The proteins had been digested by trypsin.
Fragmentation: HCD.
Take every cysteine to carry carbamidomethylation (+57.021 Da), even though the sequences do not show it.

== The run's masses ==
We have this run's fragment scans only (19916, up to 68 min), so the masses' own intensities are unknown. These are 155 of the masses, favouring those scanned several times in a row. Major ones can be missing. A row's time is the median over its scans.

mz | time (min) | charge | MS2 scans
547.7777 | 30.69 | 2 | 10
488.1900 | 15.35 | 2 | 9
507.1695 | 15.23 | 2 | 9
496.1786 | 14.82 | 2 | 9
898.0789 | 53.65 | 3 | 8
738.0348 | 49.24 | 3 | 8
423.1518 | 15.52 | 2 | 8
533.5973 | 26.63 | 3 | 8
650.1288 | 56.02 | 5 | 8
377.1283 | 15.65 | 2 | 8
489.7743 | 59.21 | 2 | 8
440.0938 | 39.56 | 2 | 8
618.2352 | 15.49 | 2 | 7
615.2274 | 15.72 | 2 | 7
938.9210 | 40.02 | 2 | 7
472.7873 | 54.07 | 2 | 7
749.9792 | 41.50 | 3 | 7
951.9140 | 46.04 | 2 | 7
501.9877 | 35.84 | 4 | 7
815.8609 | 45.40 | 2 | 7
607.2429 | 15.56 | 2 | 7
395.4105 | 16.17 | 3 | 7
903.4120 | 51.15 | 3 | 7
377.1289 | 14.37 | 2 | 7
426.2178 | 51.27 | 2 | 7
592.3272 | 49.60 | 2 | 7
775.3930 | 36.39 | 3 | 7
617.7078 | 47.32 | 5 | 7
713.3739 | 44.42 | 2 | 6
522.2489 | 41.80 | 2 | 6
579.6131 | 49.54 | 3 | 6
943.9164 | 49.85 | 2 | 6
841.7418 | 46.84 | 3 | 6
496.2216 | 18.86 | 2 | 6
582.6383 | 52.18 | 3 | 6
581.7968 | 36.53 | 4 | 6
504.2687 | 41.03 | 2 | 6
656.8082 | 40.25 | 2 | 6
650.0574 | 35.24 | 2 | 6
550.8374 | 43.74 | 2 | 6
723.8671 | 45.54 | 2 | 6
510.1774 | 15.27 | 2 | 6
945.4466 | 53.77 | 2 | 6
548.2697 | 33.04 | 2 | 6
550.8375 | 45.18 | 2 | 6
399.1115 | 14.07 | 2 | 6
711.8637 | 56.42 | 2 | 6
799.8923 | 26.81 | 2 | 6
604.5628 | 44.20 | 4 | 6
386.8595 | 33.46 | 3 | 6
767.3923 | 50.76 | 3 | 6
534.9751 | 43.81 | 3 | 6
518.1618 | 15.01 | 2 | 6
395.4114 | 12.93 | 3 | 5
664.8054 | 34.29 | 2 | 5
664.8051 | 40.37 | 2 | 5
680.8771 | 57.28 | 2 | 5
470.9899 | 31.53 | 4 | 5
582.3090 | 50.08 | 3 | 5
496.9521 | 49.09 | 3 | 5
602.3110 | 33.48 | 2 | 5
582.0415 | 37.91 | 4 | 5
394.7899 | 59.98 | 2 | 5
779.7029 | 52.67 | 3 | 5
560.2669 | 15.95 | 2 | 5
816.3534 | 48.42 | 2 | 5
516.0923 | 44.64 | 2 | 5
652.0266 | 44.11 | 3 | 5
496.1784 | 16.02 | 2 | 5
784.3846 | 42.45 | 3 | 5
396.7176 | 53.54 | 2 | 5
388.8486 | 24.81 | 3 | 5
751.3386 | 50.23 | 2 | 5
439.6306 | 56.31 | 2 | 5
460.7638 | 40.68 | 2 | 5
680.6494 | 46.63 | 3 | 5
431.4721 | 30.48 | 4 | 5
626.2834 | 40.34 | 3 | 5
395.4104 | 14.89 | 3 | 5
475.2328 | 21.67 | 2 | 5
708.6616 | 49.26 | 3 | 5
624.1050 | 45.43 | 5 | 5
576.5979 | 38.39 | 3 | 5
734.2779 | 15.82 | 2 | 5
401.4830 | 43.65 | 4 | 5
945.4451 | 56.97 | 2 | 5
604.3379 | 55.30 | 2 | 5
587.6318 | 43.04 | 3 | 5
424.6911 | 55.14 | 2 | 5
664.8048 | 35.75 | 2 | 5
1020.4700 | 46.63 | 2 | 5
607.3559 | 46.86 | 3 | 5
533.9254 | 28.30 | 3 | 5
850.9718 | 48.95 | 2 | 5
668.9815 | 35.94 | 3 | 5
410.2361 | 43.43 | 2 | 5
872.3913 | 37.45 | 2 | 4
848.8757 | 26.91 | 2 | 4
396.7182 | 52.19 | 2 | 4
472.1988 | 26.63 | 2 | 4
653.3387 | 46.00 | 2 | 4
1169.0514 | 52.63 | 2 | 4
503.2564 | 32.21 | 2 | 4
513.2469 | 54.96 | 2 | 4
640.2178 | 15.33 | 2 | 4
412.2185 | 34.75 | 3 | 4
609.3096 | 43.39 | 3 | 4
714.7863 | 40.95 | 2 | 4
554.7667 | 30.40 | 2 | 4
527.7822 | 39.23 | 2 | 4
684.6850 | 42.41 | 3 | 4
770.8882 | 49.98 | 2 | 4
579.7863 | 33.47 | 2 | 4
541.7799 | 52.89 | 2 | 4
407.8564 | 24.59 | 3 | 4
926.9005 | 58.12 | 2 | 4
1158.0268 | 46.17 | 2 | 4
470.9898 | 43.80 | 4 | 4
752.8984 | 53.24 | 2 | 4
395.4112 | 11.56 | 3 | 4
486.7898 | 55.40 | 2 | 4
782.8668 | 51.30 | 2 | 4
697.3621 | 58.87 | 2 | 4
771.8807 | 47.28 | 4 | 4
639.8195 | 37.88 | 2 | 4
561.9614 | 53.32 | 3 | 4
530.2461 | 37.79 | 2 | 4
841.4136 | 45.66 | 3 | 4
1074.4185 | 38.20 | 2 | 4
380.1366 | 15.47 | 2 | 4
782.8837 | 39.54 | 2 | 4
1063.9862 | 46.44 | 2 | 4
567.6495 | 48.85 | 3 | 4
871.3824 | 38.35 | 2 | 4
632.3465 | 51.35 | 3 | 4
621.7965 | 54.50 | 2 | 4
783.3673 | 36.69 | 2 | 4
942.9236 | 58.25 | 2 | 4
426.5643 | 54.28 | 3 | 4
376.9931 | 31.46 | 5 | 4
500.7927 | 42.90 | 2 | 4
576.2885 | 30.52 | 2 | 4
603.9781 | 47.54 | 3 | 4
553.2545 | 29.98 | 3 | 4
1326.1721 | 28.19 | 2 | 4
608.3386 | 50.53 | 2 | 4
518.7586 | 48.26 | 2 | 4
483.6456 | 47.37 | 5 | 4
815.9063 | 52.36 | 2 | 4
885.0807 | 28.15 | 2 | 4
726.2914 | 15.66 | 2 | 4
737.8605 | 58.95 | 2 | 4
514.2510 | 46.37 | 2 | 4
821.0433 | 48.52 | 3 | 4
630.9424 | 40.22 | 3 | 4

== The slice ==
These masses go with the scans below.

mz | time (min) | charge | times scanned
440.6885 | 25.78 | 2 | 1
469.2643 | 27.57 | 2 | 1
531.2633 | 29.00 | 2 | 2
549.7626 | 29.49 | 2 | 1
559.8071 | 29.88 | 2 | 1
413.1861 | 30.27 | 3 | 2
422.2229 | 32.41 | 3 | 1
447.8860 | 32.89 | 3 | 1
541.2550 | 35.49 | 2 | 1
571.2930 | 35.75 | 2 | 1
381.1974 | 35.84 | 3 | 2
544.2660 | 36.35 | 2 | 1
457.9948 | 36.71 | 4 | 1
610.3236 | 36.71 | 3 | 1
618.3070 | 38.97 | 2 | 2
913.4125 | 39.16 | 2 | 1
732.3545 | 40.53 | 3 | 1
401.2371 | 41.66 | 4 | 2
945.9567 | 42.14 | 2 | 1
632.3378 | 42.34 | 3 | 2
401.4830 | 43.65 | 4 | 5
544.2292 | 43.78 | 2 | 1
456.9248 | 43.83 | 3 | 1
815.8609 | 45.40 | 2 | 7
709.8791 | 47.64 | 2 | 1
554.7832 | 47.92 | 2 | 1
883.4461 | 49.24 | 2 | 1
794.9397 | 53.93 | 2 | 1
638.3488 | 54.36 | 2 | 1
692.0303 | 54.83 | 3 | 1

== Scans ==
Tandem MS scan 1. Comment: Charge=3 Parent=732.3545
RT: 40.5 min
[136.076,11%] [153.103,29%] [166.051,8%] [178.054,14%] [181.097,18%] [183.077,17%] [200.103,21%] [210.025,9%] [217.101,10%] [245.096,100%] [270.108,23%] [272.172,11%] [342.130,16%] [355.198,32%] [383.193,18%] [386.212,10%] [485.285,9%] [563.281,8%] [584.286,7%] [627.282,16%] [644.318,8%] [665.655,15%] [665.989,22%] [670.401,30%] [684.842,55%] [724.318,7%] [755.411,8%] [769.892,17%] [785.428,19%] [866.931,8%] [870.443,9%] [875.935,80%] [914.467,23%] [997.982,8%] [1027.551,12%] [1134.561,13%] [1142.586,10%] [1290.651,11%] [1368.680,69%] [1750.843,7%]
Suggested sequence: AQPM[Oxidation]PDGLPEDIEDGKVNPR isolated at M+1 (99%)
Labelled peaks:
183.08 → b2-17
200.10 → b2
217.10 → PM[Oxidation]-28 internal
245.10 → PM[Oxidation] internal
270.11 → PDG internal
272.17 → y2
342.13 → PED internal
383.19 → PDGL internal
386.21 → y3
485.29 → y4
563.28 → y10-17^2
627.28 → PM[Oxidation]PDGL internal
665.66 → y18^3
665.99 → y18^3 isotope
670.40 → y6
684.84 → y12^2
769.89 → y14^2
785.43 → y7
866.93 → y16-18^2
875.94 → y16^2
914.47 → y8
997.98 → y18^2
1027.55 → y9
1142.59 → y10
1368.68 → y12
1750.84 → y16

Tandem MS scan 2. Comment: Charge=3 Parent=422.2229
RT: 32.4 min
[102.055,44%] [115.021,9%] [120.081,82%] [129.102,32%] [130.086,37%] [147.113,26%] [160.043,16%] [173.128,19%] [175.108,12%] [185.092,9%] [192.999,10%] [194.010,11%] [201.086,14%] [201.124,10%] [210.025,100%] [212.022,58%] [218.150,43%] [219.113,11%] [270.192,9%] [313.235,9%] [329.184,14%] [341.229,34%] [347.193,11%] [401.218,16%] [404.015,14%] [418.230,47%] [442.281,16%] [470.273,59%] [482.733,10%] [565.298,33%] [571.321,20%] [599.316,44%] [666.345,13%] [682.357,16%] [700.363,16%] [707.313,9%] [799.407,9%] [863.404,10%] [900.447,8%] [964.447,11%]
Suggested sequence: RLAEETFAEAK (99%)
Labelled peaks:
102.06 → imm. E
120.08 → imm. F
129.10 → y1-18
130.09 → y1-17
147.11 → y1
201.09 → AE internal
201.12 → y2-17
218.15 → y2
219.11 → FA internal
270.19 → b2
313.24 → a3
329.18 → y3-18
341.23 → b3
347.19 → y3
418.23 → y4
470.27 → b4
565.30 → y5
571.32 → a5
599.32 → b5
666.35 → y6
682.36 → b6-18
700.36 → b6

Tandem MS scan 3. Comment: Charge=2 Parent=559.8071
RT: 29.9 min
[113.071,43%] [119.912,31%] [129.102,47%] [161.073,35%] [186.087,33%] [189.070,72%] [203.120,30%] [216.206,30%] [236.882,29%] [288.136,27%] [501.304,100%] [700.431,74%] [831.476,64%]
Suggested sequence: GMVMAKPGTVK (90%)
Labelled peaks:
129.10 → y1-18
161.07 → a2
189.07 → b2
288.14 → b3
501.30 → y5
700.43 → y7
831.48 → y8

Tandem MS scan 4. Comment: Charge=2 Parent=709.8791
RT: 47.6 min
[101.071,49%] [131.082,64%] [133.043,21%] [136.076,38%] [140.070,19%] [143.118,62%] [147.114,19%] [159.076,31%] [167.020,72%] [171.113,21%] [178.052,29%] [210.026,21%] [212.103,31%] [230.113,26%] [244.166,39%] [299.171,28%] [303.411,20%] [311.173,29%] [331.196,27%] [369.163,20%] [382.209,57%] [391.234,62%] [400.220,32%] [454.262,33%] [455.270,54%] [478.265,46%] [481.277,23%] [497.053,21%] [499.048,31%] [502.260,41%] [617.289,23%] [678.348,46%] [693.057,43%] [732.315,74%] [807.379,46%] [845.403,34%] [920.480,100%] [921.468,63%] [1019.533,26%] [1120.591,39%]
Suggested sequence: AVQTVIEAESPFK (99%)
Labelled peaks:
101.07 → imm. Q
143.12 → a2
147.11 → y1
171.11 → b2
299.17 → b3
382.21 → b4-18
391.23 → y3
400.22 → b4
478.27 → y4
481.28 → b5-18
678.35 → y6
807.38 → y7
920.48 → y8
1019.53 → y9
1120.59 → y10

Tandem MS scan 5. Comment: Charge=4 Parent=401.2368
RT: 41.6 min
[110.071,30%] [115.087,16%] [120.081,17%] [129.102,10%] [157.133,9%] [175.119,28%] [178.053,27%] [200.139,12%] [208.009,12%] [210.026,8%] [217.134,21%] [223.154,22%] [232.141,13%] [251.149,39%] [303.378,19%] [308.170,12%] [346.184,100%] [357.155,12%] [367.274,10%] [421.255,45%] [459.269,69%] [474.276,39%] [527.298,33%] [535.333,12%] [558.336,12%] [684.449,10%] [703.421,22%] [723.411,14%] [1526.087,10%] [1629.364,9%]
Suggested sequence: HLGIPKPFGPVINGR (99%)
Labelled peaks:
110.07 → imm. H
120.08 → imm. F
175.12 → y1
223.15 → a2
232.14 → y2
251.15 → b2
308.17 → b3
346.18 → y3
421.26 → b4
459.27 → y4
474.28 → b9^2
527.30 → PKPFG internal
558.34 → y5

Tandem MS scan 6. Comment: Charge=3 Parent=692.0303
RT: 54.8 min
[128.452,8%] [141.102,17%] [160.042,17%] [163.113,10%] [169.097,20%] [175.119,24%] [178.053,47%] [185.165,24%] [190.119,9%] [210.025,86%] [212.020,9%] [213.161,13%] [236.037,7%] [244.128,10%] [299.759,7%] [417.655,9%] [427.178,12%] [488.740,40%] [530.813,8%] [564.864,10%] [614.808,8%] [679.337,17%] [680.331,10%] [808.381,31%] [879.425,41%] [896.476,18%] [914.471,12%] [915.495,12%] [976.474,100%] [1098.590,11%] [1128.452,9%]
Suggested sequence: VLEDKELSLAPAEELFDR (90%)
Labelled peaks:
141.10 → AP-28 internal
169.10 → AP internal
175.12 → y1
185.17 → a2
213.16 → b2
244.13 → DK internal
427.18 → PAEE internal
488.74 → y8^2
679.34 → y5
808.38 → y6
879.43 → y7
896.48 → b8-18
914.47 → b8
976.47 → y8
1098.59 → b10

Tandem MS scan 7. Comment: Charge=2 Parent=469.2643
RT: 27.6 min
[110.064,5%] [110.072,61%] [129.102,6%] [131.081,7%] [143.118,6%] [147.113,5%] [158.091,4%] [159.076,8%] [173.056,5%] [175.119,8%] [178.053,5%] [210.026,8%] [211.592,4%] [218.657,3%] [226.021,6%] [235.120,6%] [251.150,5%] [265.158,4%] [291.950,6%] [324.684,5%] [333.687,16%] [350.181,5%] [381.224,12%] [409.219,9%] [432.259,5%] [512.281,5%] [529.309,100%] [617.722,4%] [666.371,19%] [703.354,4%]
Suggested sequence: SALHPSGIR (80%); something unlisted (20%)
Labelled peaks:
110.07 → imm. H
131.08 → a2
158.09 → y1-17
159.08 → b2
175.12 → y1
235.12 → HP internal
251.15 → LH internal
265.16 → y5^2
324.68 → y6-18^2
333.69 → y6^2
381.22 → y7-18^2
409.22 → b4
432.26 → y4
512.28 → y5-17
529.31 → y5
666.37 → y6

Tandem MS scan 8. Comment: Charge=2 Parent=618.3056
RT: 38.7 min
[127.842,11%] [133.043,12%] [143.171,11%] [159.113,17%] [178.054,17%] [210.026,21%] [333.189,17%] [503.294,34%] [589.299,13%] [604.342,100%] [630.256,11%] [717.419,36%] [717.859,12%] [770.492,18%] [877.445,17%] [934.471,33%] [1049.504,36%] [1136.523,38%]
Suggested sequence: VSDGCITGLTGR (99%)
Labelled peaks:
133.04 → imm. C(cam)
159.11 → a2
333.19 → y3
503.29 → y5
604.34 → y6
717.42 → y7
877.45 → y8
934.47 → y9
1049.50 → y10
1136.52 → y11

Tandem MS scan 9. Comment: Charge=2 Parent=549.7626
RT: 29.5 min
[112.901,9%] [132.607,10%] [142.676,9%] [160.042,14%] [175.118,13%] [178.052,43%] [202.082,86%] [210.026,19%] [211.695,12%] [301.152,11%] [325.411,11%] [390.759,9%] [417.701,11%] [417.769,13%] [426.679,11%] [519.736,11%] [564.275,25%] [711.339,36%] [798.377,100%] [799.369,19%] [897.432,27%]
Suggested sequence: SNVSFSSQSR (99%)
Labelled peaks:
175.12 → y1
202.08 → b2
301.15 → b3
564.28 → y5
711.34 → y6
798.38 → y7
897.43 → y8

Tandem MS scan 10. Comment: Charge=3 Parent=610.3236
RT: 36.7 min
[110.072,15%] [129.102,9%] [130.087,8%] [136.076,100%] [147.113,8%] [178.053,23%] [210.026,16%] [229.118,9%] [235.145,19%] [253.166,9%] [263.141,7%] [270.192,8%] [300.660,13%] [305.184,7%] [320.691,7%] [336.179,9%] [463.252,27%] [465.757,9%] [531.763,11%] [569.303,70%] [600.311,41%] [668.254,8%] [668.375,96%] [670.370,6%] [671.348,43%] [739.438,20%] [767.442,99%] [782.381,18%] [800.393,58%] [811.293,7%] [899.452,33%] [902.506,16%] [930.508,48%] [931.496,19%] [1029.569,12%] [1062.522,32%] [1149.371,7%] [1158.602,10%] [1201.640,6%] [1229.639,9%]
Suggested sequence: LRPSDVVYVEAHGTGTK (99%)
Labelled peaks:
110.07 → imm. H
129.10 → y1-18
130.09 → y1-17
136.08 → imm. Y
147.11 → y1
229.12 → VE internal
235.15 → VY-28 internal
253.17 → b2-17
263.14 → VY internal
270.19 → b2
300.66 → y6^2
305.18 → y3
336.18 → y7^2
463.25 → y5
465.76 → b8^2
531.76 → y10^2
569.30 → b5
600.31 → y6
668.38 → b6
671.35 → y7
767.44 → b7
782.38 → y8-18
800.39 → y8
899.45 → y9
902.51 → a8
930.51 → b8
1029.57 → b9
1062.52 → y10
1158.60 → b10
1229.64 → b11

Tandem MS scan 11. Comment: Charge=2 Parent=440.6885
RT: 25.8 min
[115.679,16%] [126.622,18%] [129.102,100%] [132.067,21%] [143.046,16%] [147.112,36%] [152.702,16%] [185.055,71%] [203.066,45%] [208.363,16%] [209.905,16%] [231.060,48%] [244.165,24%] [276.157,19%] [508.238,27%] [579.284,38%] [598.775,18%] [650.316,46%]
Suggested sequence: DDAATMEK (99%)
Labelled peaks:
129.10 → y1-18
147.11 → y1
203.07 → a2
231.06 → b2
276.16 → y2
508.24 → y4
579.28 → y5
650.32 → y6

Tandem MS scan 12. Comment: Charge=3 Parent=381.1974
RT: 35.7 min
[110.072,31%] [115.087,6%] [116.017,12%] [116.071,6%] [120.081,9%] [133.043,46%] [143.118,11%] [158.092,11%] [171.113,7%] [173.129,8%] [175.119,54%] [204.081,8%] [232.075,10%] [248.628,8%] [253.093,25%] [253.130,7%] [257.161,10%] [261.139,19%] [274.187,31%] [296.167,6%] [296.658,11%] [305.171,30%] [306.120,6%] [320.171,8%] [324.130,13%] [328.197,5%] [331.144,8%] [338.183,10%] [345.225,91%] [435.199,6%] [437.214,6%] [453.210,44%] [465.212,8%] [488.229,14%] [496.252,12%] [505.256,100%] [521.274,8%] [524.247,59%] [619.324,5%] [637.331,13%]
Suggested sequence: SLHDALCAVR (99%)
Labelled peaks:
110.07 → imm. H
133.04 → imm. C(cam)
143.12 → AV-28 internal
158.09 → y1-17
171.11 → AV internal
173.13 → a2
175.12 → y1
204.08 → CA-28 internal
232.08 → CA internal
253.09 → HD internal
253.13 → y4^2
257.16 → y2-17
274.19 → y2
320.17 → b3-18
324.13 → HDA internal
328.20 → y3-17
331.14 → CAV internal
338.18 → b3
345.23 → y3
435.20 → b4-18
437.21 → LHDA internal
453.21 → b4
488.23 → y4-17
496.25 → a5
505.26 → y4
524.25 → b5
619.32 → b6-18
637.33 → b6

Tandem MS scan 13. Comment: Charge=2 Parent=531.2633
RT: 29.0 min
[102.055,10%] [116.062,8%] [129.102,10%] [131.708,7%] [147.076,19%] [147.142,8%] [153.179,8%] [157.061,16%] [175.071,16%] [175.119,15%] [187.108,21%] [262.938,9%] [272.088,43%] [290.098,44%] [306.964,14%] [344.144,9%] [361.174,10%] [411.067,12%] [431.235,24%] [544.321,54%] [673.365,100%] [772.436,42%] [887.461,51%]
Suggested sequence: SSDVELQQR (99%)
Labelled peaks:
102.06 → imm. E
147.08 → a2
157.06 → b2-18
175.07 → b2
175.12 → y1
272.09 → b3-18
290.10 → b3
344.14 → DVE internal
431.24 → y3
544.32 → y4
673.37 → y5
772.44 → y6
887.46 → y7

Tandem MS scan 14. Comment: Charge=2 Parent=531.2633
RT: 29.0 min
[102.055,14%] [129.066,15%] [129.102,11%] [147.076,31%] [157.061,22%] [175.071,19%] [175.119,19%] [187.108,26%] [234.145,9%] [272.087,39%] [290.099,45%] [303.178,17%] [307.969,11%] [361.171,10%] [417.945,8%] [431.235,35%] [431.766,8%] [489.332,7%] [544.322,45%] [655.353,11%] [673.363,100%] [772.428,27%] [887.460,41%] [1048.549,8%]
The same precursor as scan 13 and at about the same time. The peaks in common include scan 13's b2, b3, y1, y3, y4, y5, y6 and y7.
Suggested sequence: SSDVELQQR (99%)
Labelled peaks:
102.06 → imm. E
147.08 → a2
157.06 → b2-18
175.07 → b2
175.12 → y1
272.09 → b3-18
290.10 → b3
303.18 → y2
431.24 → y3
544.32 → y4
655.35 → y5-18
673.36 → y5
772.43 → y6
887.46 → y7

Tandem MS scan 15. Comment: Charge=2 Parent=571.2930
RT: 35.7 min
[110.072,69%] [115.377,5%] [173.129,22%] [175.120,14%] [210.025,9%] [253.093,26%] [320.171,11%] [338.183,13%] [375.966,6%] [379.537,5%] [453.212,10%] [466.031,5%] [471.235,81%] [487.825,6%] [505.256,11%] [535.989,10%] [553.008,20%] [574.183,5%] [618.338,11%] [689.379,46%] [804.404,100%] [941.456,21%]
Same neutral mass as scan 12, at another charge and at about the same time. Shared peaks include that scan's b3, b4, y1 and y4.
Suggested sequence: SLHDALCAVR (99%)
Labelled peaks:
110.07 → imm. H
173.13 → a2
175.12 → y1
253.09 → HD internal
320.17 → b3-18
338.18 → b3
453.21 → b4
471.24 → y8^2
505.26 → y4
618.34 → y5
689.38 → y6
804.40 → y7
941.46 → y8

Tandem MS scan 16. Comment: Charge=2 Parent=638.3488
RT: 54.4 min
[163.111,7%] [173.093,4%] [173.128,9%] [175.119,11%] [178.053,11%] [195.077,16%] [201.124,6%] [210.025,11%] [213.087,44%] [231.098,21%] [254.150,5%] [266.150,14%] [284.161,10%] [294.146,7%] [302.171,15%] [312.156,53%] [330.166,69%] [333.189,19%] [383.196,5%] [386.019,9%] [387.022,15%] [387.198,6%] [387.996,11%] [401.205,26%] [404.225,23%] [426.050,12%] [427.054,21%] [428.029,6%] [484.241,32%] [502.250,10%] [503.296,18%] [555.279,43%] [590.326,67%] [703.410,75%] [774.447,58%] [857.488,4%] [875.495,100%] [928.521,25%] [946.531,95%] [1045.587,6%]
Suggested sequence: [Acetyl]-STVATALSVAGTR (99%)
Labelled peaks:
173.09 → AT internal
173.13 → TV-28 internal
175.12 → y1
201.12 → TV internal
213.09 → b2-18
231.10 → b2
302.17 → a3
312.16 → b3-18
330.17 → b3
333.19 → y3
383.20 → b4-18
387.20 → y4-17
401.21 → b4
404.23 → y4
484.24 → b5-18
502.25 → b5
503.30 → y5
555.28 → b6-18
590.33 → y6
703.41 → y7
774.45 → y8
857.49 → y9-18
875.50 → y9
928.52 → y10-18
946.53 → y10

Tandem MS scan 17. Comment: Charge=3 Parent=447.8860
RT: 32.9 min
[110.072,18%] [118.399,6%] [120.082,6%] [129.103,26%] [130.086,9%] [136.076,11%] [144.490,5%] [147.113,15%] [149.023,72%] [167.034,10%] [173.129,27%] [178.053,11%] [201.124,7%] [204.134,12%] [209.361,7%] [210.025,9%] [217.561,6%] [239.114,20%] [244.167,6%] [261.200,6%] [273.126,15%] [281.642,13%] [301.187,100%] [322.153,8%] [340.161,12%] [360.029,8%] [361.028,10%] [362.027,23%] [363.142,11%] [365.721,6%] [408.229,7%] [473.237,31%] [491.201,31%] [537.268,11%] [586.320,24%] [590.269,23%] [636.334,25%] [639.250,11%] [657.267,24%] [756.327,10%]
Suggested sequence: THTMEGVIGDPGK (99%)
Labelled peaks:
110.07 → imm. H
129.10 → y1-18
130.09 → y1-17
147.11 → y1
204.13 → y2
239.11 → b2
301.19 → y3
322.15 → b3-18
340.16 → b3
473.24 → y5
586.32 → y6
639.25 → b6-18
657.27 → b6
756.33 → b7

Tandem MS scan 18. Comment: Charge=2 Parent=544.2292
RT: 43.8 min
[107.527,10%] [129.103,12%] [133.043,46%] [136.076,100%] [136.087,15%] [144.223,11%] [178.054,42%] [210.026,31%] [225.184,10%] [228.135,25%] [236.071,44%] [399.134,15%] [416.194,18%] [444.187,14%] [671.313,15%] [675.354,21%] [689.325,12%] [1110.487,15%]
Suggested sequence: GGLYGGPSYCG (80%); something unlisted (20%)
Labelled peaks:
133.04 → imm. C(cam)
136.08 → imm. Y
228.14 → b3
236.07 → y2
399.13 → y3
671.31 → b8-18
689.33 → b8

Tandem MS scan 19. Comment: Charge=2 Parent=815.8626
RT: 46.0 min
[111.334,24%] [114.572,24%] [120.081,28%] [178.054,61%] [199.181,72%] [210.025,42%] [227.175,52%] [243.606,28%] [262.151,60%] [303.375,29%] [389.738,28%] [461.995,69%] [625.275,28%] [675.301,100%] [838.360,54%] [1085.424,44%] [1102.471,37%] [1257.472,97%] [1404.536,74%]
Suggested sequence: ILFGDSCYPSNDSR (90%)
Labelled peaks:
120.08 → imm. F
199.18 → a2
227.18 → b2
262.15 → y2
675.30 → y6
838.36 → y7
1085.42 → y9
1257.47 → y11
1404.54 → y12

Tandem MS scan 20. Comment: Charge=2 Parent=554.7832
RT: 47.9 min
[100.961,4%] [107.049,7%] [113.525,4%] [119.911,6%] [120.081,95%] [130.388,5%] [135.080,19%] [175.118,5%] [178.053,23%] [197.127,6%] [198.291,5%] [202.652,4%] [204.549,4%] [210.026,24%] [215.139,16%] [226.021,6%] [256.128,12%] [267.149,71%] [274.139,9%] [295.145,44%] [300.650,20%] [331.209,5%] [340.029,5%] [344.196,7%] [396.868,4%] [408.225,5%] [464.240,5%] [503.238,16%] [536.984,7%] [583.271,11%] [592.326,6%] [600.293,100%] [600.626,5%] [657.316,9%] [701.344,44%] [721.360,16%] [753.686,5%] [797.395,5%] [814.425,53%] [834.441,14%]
Suggested sequence: FFLTPPCAR (99%)
Labelled peaks:
120.08 → imm. F
175.12 → y1
197.13 → LT-18 internal
215.14 → LT internal
267.15 → a2
295.15 → b2
300.65 → y5^2
408.23 → b3
503.24 → y4
583.27 → y5-17
600.29 → y5
701.34 → y6
797.40 → y7-17
814.43 → y7

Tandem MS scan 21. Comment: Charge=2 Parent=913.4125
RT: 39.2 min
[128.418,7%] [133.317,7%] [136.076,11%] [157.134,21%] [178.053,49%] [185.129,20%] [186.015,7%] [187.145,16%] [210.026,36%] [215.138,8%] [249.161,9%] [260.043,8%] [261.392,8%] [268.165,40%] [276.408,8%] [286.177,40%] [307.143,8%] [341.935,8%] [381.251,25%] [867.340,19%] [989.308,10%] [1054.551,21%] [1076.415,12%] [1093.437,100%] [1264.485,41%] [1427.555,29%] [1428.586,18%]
Suggested sequence: AITIYGNPENCTNACK (90%)
Labelled peaks:
136.08 → imm. Y
157.13 → a2
185.13 → b2
187.15 → IT-28 internal
215.14 → IT internal
268.17 → b3-18
286.18 → b3
307.14 → y2
381.25 → b4-18
867.34 → y7
1076.42 → y9-17
1093.44 → y9
1264.49 → y11
1427.56 → y12

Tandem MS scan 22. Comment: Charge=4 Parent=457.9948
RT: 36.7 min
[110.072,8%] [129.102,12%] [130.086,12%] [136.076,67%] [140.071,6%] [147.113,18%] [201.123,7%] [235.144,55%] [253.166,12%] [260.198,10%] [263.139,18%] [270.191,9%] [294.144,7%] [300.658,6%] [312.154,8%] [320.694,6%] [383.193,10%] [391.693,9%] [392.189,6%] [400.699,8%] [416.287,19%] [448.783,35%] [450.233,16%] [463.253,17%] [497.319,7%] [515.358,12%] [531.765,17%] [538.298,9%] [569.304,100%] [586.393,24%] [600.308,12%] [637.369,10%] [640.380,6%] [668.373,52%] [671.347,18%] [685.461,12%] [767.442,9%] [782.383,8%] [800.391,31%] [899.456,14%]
Same neutral mass as scan 10, in a different charge state and at about the same time. Recurring here: scan 10's y1, y5, y6, y6^2, y7, y8, y9 and y10^2.
Suggested sequence: LRPSDVVYVEAHGTGTK (99%)
Labelled peaks:
110.07 → imm. H
129.10 → y1-18
130.09 → y1-17
136.08 → imm. Y
147.11 → y1
235.14 → VY-28 internal
253.17 → b2-17
263.14 → VY internal
270.19 → b2
300.66 → y6^2
391.69 → y8-18^2
392.19 → y8-17^2
400.70 → y8^2
450.23 → y9^2
463.25 → y5
531.77 → y10^2
569.30 → b5
600.31 → y6
640.38 → a6
668.37 → b6
671.35 → y7
767.44 → b7
782.38 → y8-18
800.39 → y8
899.46 → y9

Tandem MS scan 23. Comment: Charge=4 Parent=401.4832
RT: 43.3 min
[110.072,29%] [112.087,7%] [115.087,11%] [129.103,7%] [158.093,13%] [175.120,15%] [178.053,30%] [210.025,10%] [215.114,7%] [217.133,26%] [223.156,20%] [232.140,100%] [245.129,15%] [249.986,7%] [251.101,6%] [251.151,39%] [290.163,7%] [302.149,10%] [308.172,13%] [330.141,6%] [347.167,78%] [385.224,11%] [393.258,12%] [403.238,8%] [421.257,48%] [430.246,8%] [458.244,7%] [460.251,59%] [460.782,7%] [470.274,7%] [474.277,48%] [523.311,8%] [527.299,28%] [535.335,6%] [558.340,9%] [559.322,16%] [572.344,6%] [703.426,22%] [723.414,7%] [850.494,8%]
Relative to scan 5, the neutral mass is about 0.99 Da heavier. The peaks in common include scan 5's b2, b3, b4, b9^2, y1 and y2. Shifted by that mass: scan 5's y3 to 347.17, y4 to 460.25, y5 to 559.32.
Suggested sequence: HLGIPKPFGPVIN[Deamidated]GR (99%)
Labelled peaks:
110.07 → imm. H
112.09 → imm. R-17
158.09 → y1-17
175.12 → y1
215.11 → y2-17
217.13 → PF-28 internal
223.16 → a2
232.14 → y2
245.13 → PF internal
251.15 → b2
290.16 → b3-18
302.15 → PFG internal
308.17 → b3
330.14 → y3-17
347.17 → y3
393.26 → a4
421.26 → b4
430.25 → KPFG internal
460.25 → y4
470.27 → PKPF internal
474.28 → b9^2
527.30 → PKPFG internal
559.32 → y5
572.34 → b11^2

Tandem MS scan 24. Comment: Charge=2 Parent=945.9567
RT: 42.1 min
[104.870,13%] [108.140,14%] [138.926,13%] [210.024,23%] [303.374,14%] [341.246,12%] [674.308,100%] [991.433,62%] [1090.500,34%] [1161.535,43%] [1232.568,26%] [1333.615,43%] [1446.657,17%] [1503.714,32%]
Suggested sequence: GSSGVGLTAAVTTDPETGDR (90%)
Labelled peaks:
674.31 → y6
991.43 → y9
1090.50 → y10
1161.54 → y11
1232.57 → y12
1333.62 → y13
1503.71 → y15

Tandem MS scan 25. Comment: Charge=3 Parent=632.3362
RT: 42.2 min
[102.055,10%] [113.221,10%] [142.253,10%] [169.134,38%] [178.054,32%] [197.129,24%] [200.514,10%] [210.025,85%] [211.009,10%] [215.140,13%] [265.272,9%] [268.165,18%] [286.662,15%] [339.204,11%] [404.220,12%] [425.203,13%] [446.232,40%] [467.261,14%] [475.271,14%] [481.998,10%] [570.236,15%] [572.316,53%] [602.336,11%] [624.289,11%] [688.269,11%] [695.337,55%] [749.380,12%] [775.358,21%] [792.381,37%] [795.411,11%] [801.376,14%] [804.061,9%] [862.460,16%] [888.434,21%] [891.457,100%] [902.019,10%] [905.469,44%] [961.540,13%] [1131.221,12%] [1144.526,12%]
Suggested sequence: KFTREEIVPVAAQYDK isolated at M+1 (40%); something unlisted (60%)
Labelled peaks:
102.06 → imm. E
268.17 → PVA internal
339.20 → PVAA internal
425.20 → y3
446.23 → y8^2
467.26 → PVAAQ internal
695.34 → y6
891.46 → y8

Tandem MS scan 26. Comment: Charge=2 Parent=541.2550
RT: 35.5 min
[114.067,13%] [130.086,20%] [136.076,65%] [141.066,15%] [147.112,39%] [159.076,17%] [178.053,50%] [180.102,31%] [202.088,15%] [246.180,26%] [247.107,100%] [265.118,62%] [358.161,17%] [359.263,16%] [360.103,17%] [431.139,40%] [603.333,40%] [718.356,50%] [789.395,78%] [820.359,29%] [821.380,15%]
Suggested sequence: EYADDEIVK (99%)
Labelled peaks:
130.09 → y1-17
136.08 → imm. Y
147.11 → y1
246.18 → y2
265.12 → a2
358.16 → DEI internal
359.26 → y3
360.10 → DDE internal
431.14 → ADDE internal
603.33 → y5
718.36 → y6
789.40 → y7

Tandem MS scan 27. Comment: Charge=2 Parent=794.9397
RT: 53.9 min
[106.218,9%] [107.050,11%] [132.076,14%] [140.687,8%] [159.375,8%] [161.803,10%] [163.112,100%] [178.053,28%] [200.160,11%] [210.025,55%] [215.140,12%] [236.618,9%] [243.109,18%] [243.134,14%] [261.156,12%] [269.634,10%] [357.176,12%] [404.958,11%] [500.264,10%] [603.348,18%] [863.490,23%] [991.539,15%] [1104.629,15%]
Suggested sequence: IENQLQFLTQLNK (99%)
Labelled peaks:
215.14 → a2
243.13 → b2
261.16 → y2
357.18 → b3
603.35 → y5
863.49 → y7
991.54 → y8
1104.63 → y9

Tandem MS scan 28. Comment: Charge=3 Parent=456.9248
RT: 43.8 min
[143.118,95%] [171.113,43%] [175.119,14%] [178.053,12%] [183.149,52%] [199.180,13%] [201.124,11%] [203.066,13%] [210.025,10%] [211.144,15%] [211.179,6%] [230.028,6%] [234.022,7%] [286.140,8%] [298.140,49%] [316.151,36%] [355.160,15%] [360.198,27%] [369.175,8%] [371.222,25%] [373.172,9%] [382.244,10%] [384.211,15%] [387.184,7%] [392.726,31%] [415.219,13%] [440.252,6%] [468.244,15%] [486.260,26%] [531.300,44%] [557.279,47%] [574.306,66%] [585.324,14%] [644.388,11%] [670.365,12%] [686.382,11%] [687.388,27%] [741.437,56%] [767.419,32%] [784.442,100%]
Suggested sequence: AVDSLVPIGR[Deamidated]GQR (90%)
Labelled peaks:
143.12 → a2
171.11 → b2
175.12 → y1
183.15 → PI-28 internal
201.12 → SL internal
203.07 → DS internal
211.14 → PI internal
286.14 → b3
298.14 → DSL-18 internal
316.15 → DSL internal
355.16 → b4-18
360.20 → y3
373.17 → b4
384.21 → y7-17^2
392.73 → y7^2
415.22 → VDSL internal
468.24 → b5-18
486.26 → b5
557.28 → y5-17
574.31 → y5
585.32 → b6
670.37 → y6-17
687.39 → y6
767.42 → y7-17
784.44 → y7

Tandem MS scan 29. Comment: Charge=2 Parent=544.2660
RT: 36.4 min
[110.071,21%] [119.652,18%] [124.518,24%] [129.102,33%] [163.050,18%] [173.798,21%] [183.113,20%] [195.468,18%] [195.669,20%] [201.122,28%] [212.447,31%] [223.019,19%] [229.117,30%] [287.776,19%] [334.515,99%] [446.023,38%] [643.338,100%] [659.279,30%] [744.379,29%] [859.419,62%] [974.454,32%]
Suggested sequence: LDDTPELER (99%)
Labelled peaks:
201.12 → a2
229.12 → b2
643.34 → y5
744.38 → y6
859.42 → y7
974.45 → y8

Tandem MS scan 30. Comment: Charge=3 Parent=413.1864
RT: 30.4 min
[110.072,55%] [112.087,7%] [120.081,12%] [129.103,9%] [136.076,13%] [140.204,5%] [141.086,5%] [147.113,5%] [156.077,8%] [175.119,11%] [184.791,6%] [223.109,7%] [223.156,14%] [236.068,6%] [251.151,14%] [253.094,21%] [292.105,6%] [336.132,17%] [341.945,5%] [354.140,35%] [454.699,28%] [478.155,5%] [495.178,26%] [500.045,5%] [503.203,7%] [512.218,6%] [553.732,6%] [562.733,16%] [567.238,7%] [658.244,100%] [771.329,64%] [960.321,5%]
Suggested sequence: ITDHIYCCR (99%)
Labelled peaks:
110.07 → imm. H
112.09 → imm. R-17
136.08 → imm. Y
175.12 → y1
223.16 → HI-28 internal
251.15 → HI internal
253.09 → DH internal
336.13 → TDH-18 internal
354.14 → TDH internal
454.70 → y6^2
478.16 → y3-17
495.18 → y3
503.20 → y7-18^2
512.22 → y7^2
553.73 → y8-18^2
562.73 → y8^2
658.24 → y4
771.33 → y5

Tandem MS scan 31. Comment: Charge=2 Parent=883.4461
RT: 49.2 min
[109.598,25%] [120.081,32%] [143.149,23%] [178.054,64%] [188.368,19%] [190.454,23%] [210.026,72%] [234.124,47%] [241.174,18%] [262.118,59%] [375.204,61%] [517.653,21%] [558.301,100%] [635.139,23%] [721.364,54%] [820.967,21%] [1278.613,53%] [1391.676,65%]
Suggested sequence: NFILDQTNVYPSAQR (90%)
Labelled peaks:
120.08 → imm. F
234.12 → a2
262.12 → b2
375.20 → b3
558.30 → y5
721.36 → y6
1278.61 → y11

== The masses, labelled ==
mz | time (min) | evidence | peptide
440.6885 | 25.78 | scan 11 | DDAATMEK
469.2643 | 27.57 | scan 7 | SALHPSGIR (uncertain)
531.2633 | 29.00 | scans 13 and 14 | SSDVELQQR
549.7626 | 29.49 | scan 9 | SNVSFSSQSR
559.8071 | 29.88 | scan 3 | GMVMAKPGTVK
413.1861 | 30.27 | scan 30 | ITDHIYCCR
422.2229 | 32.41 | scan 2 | RLAEETFAEAK
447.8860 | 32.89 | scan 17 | THTMEGVIGDPGK
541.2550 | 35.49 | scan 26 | EYADDEIVK
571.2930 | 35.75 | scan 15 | SLHDALCAVR
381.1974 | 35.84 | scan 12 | SLHDALCAVR
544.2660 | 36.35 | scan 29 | LDDTPELER
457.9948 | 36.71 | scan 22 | LRPSDVVYVEAHGTGTK
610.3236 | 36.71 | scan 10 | LRPSDVVYVEAHGTGTK
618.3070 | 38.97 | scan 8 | VSDGCITGLTGR
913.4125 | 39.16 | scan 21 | AITIYGNPENCTNACK
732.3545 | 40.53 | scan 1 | AQPM[Oxidation]PDGLPEDIEDGKVNPR isolated at M+1
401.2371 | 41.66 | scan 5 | HLGIPKPFGPVINGR
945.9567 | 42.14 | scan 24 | GSSGVGLTAAVTTDPETGDR
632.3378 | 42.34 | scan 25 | KFTREEIVPVAAQYDK isolated at M+1 (only a guess)
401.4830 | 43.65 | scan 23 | HLGIPKPFGPVIN[Deamidated]GR
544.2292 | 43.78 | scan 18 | GGLYGGPSYCG (uncertain)
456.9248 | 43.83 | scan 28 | AVDSLVPIGR[Deamidated]GQR
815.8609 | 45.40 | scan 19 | ILFGDSCYPSNDSR
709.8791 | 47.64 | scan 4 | AVQTVIEAESPFK
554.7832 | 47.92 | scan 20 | FFLTPPCAR
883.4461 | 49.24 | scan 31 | NFILDQTNVYPSAQR
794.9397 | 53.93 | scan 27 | IENQLQFLTQLNK
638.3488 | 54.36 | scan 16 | [Acetyl]-STVATALSVAGTR
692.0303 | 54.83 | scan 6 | VLEDKELSLAPAEELFDR